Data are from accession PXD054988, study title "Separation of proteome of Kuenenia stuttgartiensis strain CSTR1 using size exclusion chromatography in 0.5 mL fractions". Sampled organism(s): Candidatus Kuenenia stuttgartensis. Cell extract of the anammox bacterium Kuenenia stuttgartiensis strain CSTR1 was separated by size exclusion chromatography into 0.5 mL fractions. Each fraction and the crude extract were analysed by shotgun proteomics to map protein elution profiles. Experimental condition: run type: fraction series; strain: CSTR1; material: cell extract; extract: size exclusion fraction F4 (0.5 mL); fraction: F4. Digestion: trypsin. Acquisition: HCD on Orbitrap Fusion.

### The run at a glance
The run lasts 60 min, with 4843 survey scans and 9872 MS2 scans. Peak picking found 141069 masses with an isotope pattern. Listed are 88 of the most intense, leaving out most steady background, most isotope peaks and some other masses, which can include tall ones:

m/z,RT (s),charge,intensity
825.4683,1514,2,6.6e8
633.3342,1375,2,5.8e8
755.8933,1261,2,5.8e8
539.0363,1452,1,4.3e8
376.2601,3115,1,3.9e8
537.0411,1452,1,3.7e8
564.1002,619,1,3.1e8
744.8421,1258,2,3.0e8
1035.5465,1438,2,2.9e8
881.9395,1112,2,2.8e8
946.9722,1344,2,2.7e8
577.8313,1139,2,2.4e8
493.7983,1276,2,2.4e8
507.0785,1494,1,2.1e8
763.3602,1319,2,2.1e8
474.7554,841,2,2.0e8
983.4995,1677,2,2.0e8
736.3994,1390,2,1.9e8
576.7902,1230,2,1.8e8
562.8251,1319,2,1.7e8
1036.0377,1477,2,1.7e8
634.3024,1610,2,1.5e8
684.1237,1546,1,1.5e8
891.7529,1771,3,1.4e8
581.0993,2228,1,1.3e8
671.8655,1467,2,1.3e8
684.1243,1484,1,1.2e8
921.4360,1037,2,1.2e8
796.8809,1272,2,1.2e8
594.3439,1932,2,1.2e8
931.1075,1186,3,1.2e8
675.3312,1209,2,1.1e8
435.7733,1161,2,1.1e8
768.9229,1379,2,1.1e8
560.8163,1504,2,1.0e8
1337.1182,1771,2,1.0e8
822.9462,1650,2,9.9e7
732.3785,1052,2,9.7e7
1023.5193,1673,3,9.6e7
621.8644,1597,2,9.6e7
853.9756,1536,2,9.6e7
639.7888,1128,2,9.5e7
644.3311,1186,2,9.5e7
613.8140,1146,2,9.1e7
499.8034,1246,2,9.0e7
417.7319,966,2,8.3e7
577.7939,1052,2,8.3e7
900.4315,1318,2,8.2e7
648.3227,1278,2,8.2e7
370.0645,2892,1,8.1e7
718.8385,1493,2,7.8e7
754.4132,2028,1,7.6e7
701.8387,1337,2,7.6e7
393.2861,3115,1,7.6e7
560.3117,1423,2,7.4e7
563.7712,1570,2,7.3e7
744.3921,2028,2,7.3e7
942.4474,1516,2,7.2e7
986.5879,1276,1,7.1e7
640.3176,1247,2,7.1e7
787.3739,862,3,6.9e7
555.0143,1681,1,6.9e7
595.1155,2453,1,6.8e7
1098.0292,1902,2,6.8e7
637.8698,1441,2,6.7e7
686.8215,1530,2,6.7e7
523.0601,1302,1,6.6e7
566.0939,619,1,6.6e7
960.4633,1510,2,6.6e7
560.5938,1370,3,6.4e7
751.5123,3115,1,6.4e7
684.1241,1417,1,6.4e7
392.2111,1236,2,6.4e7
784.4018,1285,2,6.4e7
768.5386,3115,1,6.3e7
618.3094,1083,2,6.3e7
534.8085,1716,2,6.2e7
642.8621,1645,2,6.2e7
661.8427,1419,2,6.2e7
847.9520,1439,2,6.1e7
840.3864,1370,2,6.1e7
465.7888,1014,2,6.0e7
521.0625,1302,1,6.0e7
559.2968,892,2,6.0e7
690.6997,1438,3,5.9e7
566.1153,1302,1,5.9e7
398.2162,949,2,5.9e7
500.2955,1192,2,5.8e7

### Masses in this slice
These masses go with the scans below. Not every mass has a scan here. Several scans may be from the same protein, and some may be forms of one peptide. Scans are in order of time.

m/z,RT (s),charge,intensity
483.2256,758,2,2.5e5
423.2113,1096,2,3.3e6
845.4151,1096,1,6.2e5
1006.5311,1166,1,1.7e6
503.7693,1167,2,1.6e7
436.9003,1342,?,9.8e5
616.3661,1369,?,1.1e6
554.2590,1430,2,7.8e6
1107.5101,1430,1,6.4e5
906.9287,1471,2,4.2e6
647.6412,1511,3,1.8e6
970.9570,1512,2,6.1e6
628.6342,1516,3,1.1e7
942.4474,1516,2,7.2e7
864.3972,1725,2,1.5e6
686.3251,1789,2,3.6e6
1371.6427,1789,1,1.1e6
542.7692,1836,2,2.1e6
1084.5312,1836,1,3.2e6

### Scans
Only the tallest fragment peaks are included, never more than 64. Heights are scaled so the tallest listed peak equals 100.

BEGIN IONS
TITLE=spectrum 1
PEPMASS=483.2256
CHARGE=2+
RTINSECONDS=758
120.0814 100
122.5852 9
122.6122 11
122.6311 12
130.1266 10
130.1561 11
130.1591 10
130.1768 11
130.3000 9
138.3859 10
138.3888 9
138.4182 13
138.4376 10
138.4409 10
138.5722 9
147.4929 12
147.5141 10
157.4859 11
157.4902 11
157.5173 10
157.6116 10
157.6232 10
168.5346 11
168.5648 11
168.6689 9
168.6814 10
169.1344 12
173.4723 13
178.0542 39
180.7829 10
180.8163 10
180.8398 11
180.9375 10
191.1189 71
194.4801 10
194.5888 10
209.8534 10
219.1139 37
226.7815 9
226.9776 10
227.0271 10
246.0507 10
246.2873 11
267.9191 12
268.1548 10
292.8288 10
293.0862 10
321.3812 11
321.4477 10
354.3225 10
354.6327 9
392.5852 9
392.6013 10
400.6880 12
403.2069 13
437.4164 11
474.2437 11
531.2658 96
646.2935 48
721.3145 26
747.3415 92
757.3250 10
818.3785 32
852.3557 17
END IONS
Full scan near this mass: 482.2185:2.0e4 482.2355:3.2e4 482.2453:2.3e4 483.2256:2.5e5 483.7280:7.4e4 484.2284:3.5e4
Peptide call: FATDGANNR
Probability correct: 99%
Annotated peaks: 120.0814 [imm. F]; 191.1189 [a2]; 219.1139 [b2]; 400.6880 [y8-H2O++]; 403.2069 [y3]; 474.2437 [y4]; 531.2658 [y5]; 646.2935 [y6]; 747.3415 [y7]; 818.3785 [y8]

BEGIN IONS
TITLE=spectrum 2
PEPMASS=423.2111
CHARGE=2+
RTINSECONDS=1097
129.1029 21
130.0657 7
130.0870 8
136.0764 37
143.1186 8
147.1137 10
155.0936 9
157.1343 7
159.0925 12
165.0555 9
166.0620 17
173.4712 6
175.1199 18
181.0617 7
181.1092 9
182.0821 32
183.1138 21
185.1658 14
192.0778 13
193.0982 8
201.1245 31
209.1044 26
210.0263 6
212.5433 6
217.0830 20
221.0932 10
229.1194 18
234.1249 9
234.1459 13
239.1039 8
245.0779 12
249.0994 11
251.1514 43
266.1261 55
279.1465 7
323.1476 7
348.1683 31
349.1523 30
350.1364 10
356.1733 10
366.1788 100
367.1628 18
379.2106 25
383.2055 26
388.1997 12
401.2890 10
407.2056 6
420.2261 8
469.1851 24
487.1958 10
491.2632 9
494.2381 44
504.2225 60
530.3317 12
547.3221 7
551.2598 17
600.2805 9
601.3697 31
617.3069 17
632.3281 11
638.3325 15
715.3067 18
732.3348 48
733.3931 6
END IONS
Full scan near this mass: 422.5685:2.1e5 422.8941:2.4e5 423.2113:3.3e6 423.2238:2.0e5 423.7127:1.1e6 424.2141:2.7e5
Peptide call: IDIHQGY
Probability correct: 99%
Annotated peaks: 136.0764 [imm. Y]; 182.0821 [y1]; 201.1245 [a2]; 221.0932 [y2-H2O]; 229.1194 [b2]; 239.1039 [y2]; 323.1476 [internal-HQG]; 349.1523 [y3-H2O]; 350.1364 [y3-NH3]; 366.1788 [internal-DIH]; 367.1628 [y3]; 379.2106 [internal-IHQ]; 487.1958 [y4-NH3]; 494.2381 [internal-DIHQ]; 504.2225 [y4]; 600.2805 [y5-NH3]; 617.3069 [y5]; 715.3067 [y6-NH3]; 732.3348 [y6]

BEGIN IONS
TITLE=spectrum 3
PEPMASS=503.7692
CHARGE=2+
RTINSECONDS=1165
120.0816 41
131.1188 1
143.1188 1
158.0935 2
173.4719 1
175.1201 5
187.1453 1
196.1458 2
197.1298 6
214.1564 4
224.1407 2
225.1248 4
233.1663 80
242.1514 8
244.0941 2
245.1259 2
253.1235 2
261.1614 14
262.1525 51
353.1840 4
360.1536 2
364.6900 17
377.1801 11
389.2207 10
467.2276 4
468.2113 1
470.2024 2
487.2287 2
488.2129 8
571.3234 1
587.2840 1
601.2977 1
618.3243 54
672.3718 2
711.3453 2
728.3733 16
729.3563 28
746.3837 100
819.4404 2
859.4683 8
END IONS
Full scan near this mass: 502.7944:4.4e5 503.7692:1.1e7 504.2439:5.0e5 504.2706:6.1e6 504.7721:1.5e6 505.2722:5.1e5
Peptide call: FIQLQDSR
Probability correct: 99%
Annotated peaks: 120.0816 [imm. F]; 158.0935 [y1-NH3]; 175.1201 [y1]; 214.1564 [internal-IQ-CO]; 233.1663 [a2]; 242.1514 [internal-IQ]; 244.0941 [internal-QD]; 245.1259 [y2-NH3]; 253.1235 [y4++]; 261.1614 [b2]; 262.1525 [y2]; 360.1536 [y3-NH3]; 364.6900 [y6-H2O++]; 377.1801 [y3]; 389.2207 [b3]; 487.2287 [y4-H2O]; 488.2129 [y4-NH3]; 601.2977 [y5-NH3]; 618.3243 [y5]; 729.3563 [y6-NH3]; 746.3837 [y6]; 859.4683 [y7]

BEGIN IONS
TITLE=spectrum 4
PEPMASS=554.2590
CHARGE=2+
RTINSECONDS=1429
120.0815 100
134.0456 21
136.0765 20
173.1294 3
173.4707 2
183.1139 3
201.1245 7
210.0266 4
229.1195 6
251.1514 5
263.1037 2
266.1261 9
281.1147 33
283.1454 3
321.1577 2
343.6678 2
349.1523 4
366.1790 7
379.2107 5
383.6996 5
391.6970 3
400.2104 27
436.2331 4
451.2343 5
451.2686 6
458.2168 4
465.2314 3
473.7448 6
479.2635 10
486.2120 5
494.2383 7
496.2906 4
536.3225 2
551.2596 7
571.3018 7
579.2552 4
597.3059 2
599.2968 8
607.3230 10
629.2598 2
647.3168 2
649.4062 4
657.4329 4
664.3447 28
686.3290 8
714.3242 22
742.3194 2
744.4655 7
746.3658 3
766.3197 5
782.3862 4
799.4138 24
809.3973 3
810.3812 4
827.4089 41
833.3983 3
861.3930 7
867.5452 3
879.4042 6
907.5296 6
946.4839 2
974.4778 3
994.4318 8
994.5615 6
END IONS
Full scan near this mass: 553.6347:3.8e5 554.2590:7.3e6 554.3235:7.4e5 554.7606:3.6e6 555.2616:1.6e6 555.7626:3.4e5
Compared with scan 2, this peptide measures about 262.10 Da heavier. The peaks in common include that scan's b2. Shifted by that mass: that scan's y3 to 629.2598 (y5 here), y4 to 766.3197 (y6 here), y5 to 879.4042 (y7 here), y6 to 994.4318 (y8 here).
Peptide call: IDIHQGYFD
Probability correct: 99%
Annotated peaks: 120.0815 [imm. F]; 134.0456 [y1]; 136.0765 [imm. Y]; 201.1245 [a2]; 229.1195 [b2]; 251.1514 [internal-IH]; 263.1037 [y2-H2O]; 266.1261 [internal-HQ]; 281.1147 [y2]; 349.1523 [internal-QGY]; 366.1790 [internal-DIH]; 379.2107 [internal-IHQ]; 436.2331 [internal-IHQG]; 451.2686 [a4]; 479.2635 [b4]; 486.2120 [internal-HQGY]; 494.2383 [internal-DIHQ]; 607.3230 [b5]; 629.2598 [y5]; 647.3168 [b6-NH3]; 664.3447 [b6]; 766.3197 [y6]; 799.4138 [a7]; 809.3973 [b7-H2O]; 810.3812 [b7-NH3]; 827.4089 [b7]; 861.3930 [y7-H2O]; 879.4042 [y7]; 946.4839 [a8]; 974.4778 [b8]; 994.4318 [y8]

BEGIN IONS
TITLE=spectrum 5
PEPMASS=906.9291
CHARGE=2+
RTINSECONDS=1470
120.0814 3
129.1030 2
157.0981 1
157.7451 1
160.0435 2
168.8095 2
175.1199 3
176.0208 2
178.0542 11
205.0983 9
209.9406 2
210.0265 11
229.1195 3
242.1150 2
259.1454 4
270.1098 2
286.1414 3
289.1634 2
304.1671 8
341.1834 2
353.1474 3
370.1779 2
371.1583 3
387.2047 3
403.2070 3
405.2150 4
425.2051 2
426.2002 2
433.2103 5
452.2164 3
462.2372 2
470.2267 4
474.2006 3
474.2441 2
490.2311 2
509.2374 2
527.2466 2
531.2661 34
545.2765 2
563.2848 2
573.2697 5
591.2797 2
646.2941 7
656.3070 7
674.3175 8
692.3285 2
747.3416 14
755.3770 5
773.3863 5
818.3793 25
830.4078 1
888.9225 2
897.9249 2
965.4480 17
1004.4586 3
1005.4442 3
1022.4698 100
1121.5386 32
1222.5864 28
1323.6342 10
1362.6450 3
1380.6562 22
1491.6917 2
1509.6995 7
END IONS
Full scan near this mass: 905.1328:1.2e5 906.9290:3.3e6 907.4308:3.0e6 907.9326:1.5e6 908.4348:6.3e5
Relative to scan 1, this peptide measures about 847.41 Da heavier. Shared peaks include that scan's y3, y4, y5, y6, y7 and y8.
Peptide call: FGVEGTTVGFATDGANNR
Probability correct: 99%
Annotated peaks: 120.0814 [imm. F]; 129.1030 [internal-GV-CO]; 157.0981 [internal-GV]; 175.1199 [y1]; 205.0983 [b2]; 229.1195 [internal-VE]; 286.1414 [internal-GVE]; 289.1634 [y2]; 304.1671 [b3]; 403.2070 [y3]; 405.2150 [a4]; 433.2103 [b4]; 462.2372 [a5]; 474.2441 [y4]; 490.2311 [b5]; 531.2661 [y5]; 563.2848 [a6]; 573.2697 [b6-H2O]; 591.2797 [b6]; 646.2941 [y6]; 674.3175 [b7-H2O]; 692.3285 [b7]; 747.3416 [y7]; 773.3863 [b8-H2O]; 818.3793 [y8]; 830.4078 [b9-H2O]; 897.9249 [prec-H2O++]; 965.4480 [y9]; 1004.4586 [y10-H2O]; 1005.4442 [y10-NH3]; 1022.4698 [y10]; 1121.5386 [y11]; 1222.5864 [y12]; 1323.6342 [y13]; 1362.6450 [y14-H2O]; 1380.6562 [y14]; 1491.6917 [y15-H2O]; 1509.6995 [y15]

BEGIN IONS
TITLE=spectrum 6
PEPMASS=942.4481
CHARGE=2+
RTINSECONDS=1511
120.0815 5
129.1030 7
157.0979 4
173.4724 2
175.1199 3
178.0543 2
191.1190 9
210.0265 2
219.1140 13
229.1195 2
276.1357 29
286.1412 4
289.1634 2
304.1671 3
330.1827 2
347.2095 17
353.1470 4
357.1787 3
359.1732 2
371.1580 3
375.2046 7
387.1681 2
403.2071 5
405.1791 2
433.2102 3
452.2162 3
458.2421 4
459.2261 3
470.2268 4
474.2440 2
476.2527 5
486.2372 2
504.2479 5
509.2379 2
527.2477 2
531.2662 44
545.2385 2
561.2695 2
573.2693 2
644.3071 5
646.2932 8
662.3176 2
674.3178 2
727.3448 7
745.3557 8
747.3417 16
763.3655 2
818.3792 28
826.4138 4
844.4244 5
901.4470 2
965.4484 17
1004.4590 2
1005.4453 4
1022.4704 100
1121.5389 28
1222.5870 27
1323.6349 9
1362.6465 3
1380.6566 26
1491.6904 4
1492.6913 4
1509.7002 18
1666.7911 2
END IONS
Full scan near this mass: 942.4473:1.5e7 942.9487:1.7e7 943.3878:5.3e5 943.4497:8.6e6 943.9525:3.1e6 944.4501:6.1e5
Compared with scan 5, the neutral mass is about 71.04 Da heavier. Shared peaks include scan 5's y8, y9, y10, y11, y12, y13, y14 and y15. Moved by the same mass: that scan's b2 to 276.1357 (b3 here), b3 to 375.2046 (b4 here), b4 to 504.2479 (b5 here), b5 to 561.2695 (b6 here), b6 to 662.3176 (b7 here).
Peptide call: AFGVEGTTVGFATDGANNR
Probability correct: 99%
Annotated peaks: 120.0815 [imm. F]; 129.1030 [internal-GV-CO]; 157.0979 [internal-GV]; 175.1199 [y1]; 191.1190 [a2]; 219.1140 [b2]; 229.1195 [internal-VE]; 276.1357 [b3]; 286.1412 [internal-GVE]; 289.1634 [y2]; 304.1671 [internal-FGV]; 347.2095 [a4]; 375.2046 [b4]; 403.2071 [y3]; 433.2102 [internal-FGVE]; 474.2440 [y4]; 476.2527 [a5]; 486.2372 [b5-H2O]; 504.2479 [b5]; 531.2662 [y5]; 561.2695 [b6]; 644.3071 [b7-H2O]; 646.2932 [y6]; 662.3176 [b7]; 745.3557 [b8-H2O]; 747.3417 [y7]; 763.3655 [b8]; 818.3792 [y8]; 844.4244 [b9-H2O]; 901.4470 [b10-H2O]; 965.4484 [y9]; 1004.4590 [y10-H2O]; 1005.4453 [y10-NH3]; 1022.4704 [y10]; 1121.5389 [y11]; 1222.5870 [y12]; 1323.6349 [y13]; 1362.6465 [y14-H2O]; 1380.6566 [y14]; 1491.6904 [y15-H2O]; 1492.6913 [y15-H2O isotope]; 1509.7002 [y15]

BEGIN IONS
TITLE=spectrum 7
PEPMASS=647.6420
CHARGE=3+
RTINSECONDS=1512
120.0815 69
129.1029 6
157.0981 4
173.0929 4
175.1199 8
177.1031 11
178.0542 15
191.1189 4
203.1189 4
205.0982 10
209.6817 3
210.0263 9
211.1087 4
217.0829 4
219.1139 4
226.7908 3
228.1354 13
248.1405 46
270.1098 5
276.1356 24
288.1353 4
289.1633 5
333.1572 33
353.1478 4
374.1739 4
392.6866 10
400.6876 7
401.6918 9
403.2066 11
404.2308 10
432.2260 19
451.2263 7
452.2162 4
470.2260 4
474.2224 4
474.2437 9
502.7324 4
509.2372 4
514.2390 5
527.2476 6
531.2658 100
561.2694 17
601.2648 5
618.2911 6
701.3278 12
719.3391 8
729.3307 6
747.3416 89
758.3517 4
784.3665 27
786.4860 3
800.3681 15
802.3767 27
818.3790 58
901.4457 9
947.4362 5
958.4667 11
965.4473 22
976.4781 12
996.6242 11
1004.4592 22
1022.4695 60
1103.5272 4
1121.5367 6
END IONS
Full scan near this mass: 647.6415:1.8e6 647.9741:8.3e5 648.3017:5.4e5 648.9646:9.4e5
Compared with scan 6, this peptide measures about 57.02 Da heavier. The peaks in common include that scan's y3, y4, y5, y7, y8, y9, y10 and y11. Shifted by that mass: scan 6's b2 to 276.1356, b3 to 333.1572, b4 to 432.2260, b5 to 561.2694, b6 to 618.2911.
Peptide call: (cam)-AFGVEGTTVGFATDGANNR
Probability correct: 70%
Annotated peaks: 120.0815 [imm. F]; 129.1029 [internal-GV-CO]; 157.0981 [internal-GV]; 173.0929 [internal-AT]; 175.1199 [y1]; 177.1031 [internal-FG-CO]; 191.1189 [internal-FA-CO]; 205.0982 [internal-FG]; 217.0829 [internal-TD]; 219.1139 [internal-FA]; 248.1405 [a2]; 276.1356 [b2]; 289.1633 [y2]; 333.1572 [b3]; 374.1739 [y7++]; 400.6876 [y8-H2O++]; 403.2066 [y3]; 404.2308 [a4]; 432.2260 [b4]; 474.2224 [y9-H2O++]; 474.2437 [y4]; 502.7324 [y10-H2O++]; 514.2390 [y5-NH3]; 531.2658 [y5]; 561.2694 [b5]; 618.2911 [b6]; 701.3278 [b7-H2O]; 719.3391 [b7]; 729.3307 [y7-H2O]; 747.3416 [y7]; 800.3681 [y8-H2O]; 802.3767 [b8-H2O]; 818.3790 [y8]; 901.4457 [b9-H2O]; 947.4362 [y9-H2O]; 958.4667 [b10-H2O]; 965.4473 [y9]; 976.4781 [b10]; 1004.4592 [y10-H2O]; 1022.4695 [y10]; 1103.5272 [y11-H2O]; 1121.5367 [y11]

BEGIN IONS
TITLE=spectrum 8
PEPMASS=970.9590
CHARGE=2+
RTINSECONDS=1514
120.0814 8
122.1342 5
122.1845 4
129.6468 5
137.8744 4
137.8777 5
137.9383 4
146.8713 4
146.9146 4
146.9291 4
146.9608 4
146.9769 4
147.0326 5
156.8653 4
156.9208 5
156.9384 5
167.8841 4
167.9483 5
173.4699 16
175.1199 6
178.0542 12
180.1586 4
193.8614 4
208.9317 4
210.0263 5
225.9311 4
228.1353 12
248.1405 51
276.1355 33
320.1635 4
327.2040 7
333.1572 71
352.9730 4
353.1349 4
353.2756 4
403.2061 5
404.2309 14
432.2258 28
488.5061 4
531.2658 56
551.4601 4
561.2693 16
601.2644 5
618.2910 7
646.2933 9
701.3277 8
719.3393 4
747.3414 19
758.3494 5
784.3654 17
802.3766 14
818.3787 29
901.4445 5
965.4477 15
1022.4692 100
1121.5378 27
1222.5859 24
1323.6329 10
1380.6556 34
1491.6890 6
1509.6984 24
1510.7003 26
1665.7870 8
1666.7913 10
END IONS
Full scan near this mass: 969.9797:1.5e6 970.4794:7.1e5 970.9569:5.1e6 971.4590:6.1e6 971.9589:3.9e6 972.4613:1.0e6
Compared with scan 6, this peptide measures about 57.02 Da heavier. Shared peaks include scan 6's y8, y9, y10, y11, y12, y13, y14 and y15. Shifted by that mass: scan 6's b2 to 276.1355, b3 to 333.1572, b4 to 432.2258, b5 to 561.2693, b6 to 618.2910.
Peptide call: (cam)-AFGVEGTTVGFATDGANNR
Probability correct: 70%
Annotated peaks: 120.0814 [imm. F]; 175.1199 [y1]; 248.1405 [a2]; 276.1355 [b2]; 320.1635 [internal-FAT]; 333.1572 [b3]; 403.2061 [y3]; 404.2309 [a4]; 432.2258 [b4]; 531.2658 [y5]; 561.2693 [b5]; 618.2910 [b6]; 646.2933 [y6]; 701.3277 [b7-H2O]; 719.3393 [b7]; 747.3414 [y7]; 802.3766 [b8-H2O]; 818.3787 [y8]; 901.4445 [b9-H2O]; 965.4477 [y9]; 1022.4692 [y10]; 1121.5378 [y11]; 1222.5859 [y12]; 1323.6329 [y13]; 1380.6556 [y14]; 1491.6890 [y15-H2O]; 1509.6984 [y15]; 1510.7003 [y15 isotope]; 1665.7870 [y17]; 1666.7913 [y17 isotope]

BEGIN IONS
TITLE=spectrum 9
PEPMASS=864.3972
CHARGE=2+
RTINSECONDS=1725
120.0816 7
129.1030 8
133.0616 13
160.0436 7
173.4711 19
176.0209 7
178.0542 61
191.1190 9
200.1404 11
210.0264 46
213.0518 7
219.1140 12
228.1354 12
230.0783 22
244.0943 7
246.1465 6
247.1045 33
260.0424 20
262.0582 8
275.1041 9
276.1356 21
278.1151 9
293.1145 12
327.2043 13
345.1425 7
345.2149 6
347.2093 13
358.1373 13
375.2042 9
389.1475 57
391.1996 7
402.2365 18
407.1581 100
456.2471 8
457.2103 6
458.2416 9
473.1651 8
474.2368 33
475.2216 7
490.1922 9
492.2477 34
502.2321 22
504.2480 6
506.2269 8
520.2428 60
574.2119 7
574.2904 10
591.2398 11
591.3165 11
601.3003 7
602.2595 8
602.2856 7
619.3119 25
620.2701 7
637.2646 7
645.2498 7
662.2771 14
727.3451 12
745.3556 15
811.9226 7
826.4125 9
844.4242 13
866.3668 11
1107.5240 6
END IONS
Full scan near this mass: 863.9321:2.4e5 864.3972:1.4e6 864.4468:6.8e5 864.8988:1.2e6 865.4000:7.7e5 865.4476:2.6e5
Compared with scan 6, this peptide measures about 156.10 Da lighter. Recurring here: that scan's b2, b3, b4 and b5. Shifted by that mass: that scan's y2 to 133.0616 (y1 here), y3 to 247.1045 (y2 here), y6 to 490.1922 (y5 here), y7 to 591.2398 (y6 here), y8 to 662.2771 (y7 here).
Peptide call: AFGVEGTTVGFATDGANN
Probability correct: 99%
Annotated peaks: 120.0816 [imm. F]; 133.0616 [y1]; 191.1190 [a2]; 219.1140 [b2]; 230.0783 [y2-NH3]; 244.0943 [internal-DGA]; 247.1045 [y2]; 276.1356 [b3]; 345.1425 [internal-ATDG]; 347.2093 [a4]; 358.1373 [y4-NH3]; 375.2042 [b4]; 473.1651 [y5-NH3]; 490.1922 [y5]; 504.2480 [b5]; 574.2119 [y6-NH3]; 591.2398 [y6]; 645.2498 [y7-NH3]; 662.2771 [y7]; 745.3556 [b8-H2O]; 844.4242 [b9-H2O]; 866.3668 [y9]

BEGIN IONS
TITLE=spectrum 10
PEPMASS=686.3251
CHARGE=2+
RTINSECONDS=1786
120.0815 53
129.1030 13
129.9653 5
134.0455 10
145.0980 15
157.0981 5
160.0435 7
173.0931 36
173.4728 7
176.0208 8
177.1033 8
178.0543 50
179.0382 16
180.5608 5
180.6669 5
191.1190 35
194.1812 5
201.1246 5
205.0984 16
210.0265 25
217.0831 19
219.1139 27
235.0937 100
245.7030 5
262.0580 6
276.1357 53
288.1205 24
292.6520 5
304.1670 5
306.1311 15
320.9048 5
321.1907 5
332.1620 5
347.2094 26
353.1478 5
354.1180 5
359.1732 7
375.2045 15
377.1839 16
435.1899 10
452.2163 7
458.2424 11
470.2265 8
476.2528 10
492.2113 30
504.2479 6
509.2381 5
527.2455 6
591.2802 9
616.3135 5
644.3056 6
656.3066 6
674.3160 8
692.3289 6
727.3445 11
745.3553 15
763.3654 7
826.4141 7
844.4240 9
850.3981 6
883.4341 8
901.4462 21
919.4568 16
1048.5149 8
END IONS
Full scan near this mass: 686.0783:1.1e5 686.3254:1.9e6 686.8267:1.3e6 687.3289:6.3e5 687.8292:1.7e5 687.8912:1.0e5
Against scan 9, this peptide measures about 356.14 Da lighter. Shared peaks include scan 9's b2, b3, b4 and b5. Shifted by that mass: that scan's y5 to 134.0455 (y1 here), y6 to 235.0937 (y2 here), y7 to 306.1311 (y3 here).
Peptide call: AFGVEGTTVGFATD
Probability correct: 99%
Annotated peaks: 120.0815 [imm. F]; 129.1030 [internal-GV-CO]; 134.0455 [y1]; 145.0980 [internal-AT-CO]; 157.0981 [internal-GV]; 173.0931 [internal-AT]; 177.1033 [internal-FG-CO]; 191.1190 [a2]; 201.1246 [internal-TV]; 205.0984 [internal-FG]; 217.0831 [y2-H2O]; 219.1139 [b2]; 235.0937 [y2]; 276.1357 [b3]; 288.1205 [y3-H2O]; 304.1670 [internal-FGV]; 306.1311 [y3]; 347.2094 [a4]; 375.2045 [b4]; 377.1839 [internal-GFAT]; 435.1899 [y4-H2O]; 476.2528 [a5]; 492.2113 [y5-H2O]; 504.2479 [b5]; 591.2802 [y6-H2O]; 644.3056 [b7-H2O]; 692.3289 [y7-H2O]; 745.3553 [b8-H2O]; 763.3654 [b8]; 844.4240 [b9-H2O]; 850.3981 [y9-H2O]; 901.4462 [b10-H2O]; 919.4568 [b10]; 1048.5149 [b11-H2O]

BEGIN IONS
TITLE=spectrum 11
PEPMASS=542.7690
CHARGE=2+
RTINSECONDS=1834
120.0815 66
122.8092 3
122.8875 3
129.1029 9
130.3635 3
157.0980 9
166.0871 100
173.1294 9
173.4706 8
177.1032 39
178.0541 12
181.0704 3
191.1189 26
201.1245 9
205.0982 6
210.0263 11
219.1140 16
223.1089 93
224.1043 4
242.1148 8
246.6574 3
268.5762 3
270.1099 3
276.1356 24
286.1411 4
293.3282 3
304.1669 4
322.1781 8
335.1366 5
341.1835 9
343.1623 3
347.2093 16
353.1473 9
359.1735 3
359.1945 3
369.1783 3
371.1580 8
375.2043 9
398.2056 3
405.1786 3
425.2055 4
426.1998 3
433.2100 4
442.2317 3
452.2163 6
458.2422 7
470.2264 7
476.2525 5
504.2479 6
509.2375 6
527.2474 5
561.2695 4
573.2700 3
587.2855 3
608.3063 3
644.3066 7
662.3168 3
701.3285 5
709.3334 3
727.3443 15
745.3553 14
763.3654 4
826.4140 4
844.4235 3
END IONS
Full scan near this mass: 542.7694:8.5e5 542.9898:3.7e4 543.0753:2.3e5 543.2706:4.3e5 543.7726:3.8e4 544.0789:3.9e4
Against scan 10, this peptide measures about 287.11 Da lighter. Recurring here: scan 10's b2, b3, b4, b5 and b8.
Peptide call: AFGVEGTTVGF
Probability correct: 99%
Annotated peaks: 120.0815 [imm. F]; 129.1029 [internal-GV-CO]; 157.0980 [internal-GV]; 166.0871 [y1]; 173.1294 [internal-TV-CO]; 191.1189 [a2]; 201.1245 [internal-TV]; 205.0982 [y2-H2O]; 219.1140 [b2]; 223.1089 [y2]; 276.1356 [b3]; 286.1411 [internal-GVE]; 304.1669 [y3-H2O]; 322.1781 [y3]; 343.1623 [internal-GVEG]; 347.2093 [a4]; 359.1945 [internal-GTTV]; 375.2043 [b4]; 433.2100 [internal-FGVE]; 476.2525 [a5]; 504.2479 [b5]; 561.2695 [b6]; 644.3066 [b7-H2O]; 662.3168 [b7]; 745.3553 [b8-H2O]; 763.3654 [b8]; 844.4235 [b9-H2O]

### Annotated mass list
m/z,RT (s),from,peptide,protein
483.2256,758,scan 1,FATDGANNR,Cation-specific pore-forming outer membrane protein (OMP) (A0A6G7GL03)
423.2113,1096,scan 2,IDIHQGY,Cation-specific pore-forming outer membrane protein (OMP) (A0A6G7GL03)
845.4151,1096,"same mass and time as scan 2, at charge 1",IDIHQGY,Cation-specific pore-forming outer membrane protein (OMP) (A0A6G7GL03)
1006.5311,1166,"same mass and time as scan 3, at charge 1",FIQLQDSR,Cation-specific pore-forming outer membrane protein (OMP) (A0A6G7GL03)
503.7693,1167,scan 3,FIQLQDSR,Cation-specific pore-forming outer membrane protein (OMP) (A0A6G7GL03)
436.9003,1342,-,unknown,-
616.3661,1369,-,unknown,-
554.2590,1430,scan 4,IDIHQGYFD,Cation-specific pore-forming outer membrane protein (OMP) (A0A6G7GL03)
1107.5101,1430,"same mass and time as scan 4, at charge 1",IDIHQGYFD,Cation-specific pore-forming outer membrane protein (OMP) (A0A6G7GL03)
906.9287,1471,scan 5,FGVEGTTVGFATDGANNR,Cation-specific pore-forming outer membrane protein (OMP) (A0A6G7GL03)
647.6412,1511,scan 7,(cam)-AFGVEGTTVGFATDGANNR (uncertain),"Cation-specific pore-forming outer membrane protein (OMP) (A0A6G7GL03), if the peptide is right"
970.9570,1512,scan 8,(cam)-AFGVEGTTVGFATDGANNR (uncertain),"Cation-specific pore-forming outer membrane protein (OMP) (A0A6G7GL03), if the peptide is right"
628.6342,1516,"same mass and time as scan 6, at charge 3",AFGVEGTTVGFATDGANNR,Cation-specific pore-forming outer membrane protein (OMP) (A0A6G7GL03)
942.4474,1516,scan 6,AFGVEGTTVGFATDGANNR,Cation-specific pore-forming outer membrane protein (OMP) (A0A6G7GL03)
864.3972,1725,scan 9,AFGVEGTTVGFATDGANN,Cation-specific pore-forming outer membrane protein (OMP) (A0A6G7GL03)
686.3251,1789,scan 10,AFGVEGTTVGFATD,Cation-specific pore-forming outer membrane protein (OMP) (A0A6G7GL03)
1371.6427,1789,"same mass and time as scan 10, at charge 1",AFGVEGTTVGFATD,Cation-specific pore-forming outer membrane protein (OMP) (A0A6G7GL03)
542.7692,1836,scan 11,AFGVEGTTVGF,Cation-specific pore-forming outer membrane protein (OMP) (A0A6G7GL03)
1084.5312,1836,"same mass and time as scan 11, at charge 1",AFGVEGTTVGF,Cation-specific pore-forming outer membrane protein (OMP) (A0A6G7GL03)

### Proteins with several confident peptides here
- Scans 1, 2, 3, 4, 5, 6, 9, 10 and 11: 9 peptides of Cation-specific pore-forming outer membrane protein (OMP) (KsCSTR_06200, A0A6G7GL03, Kuenenia stuttgartiensis). These scans cover residues 189-224 of its 556 residues. Scans 7 and 8 may belong here too.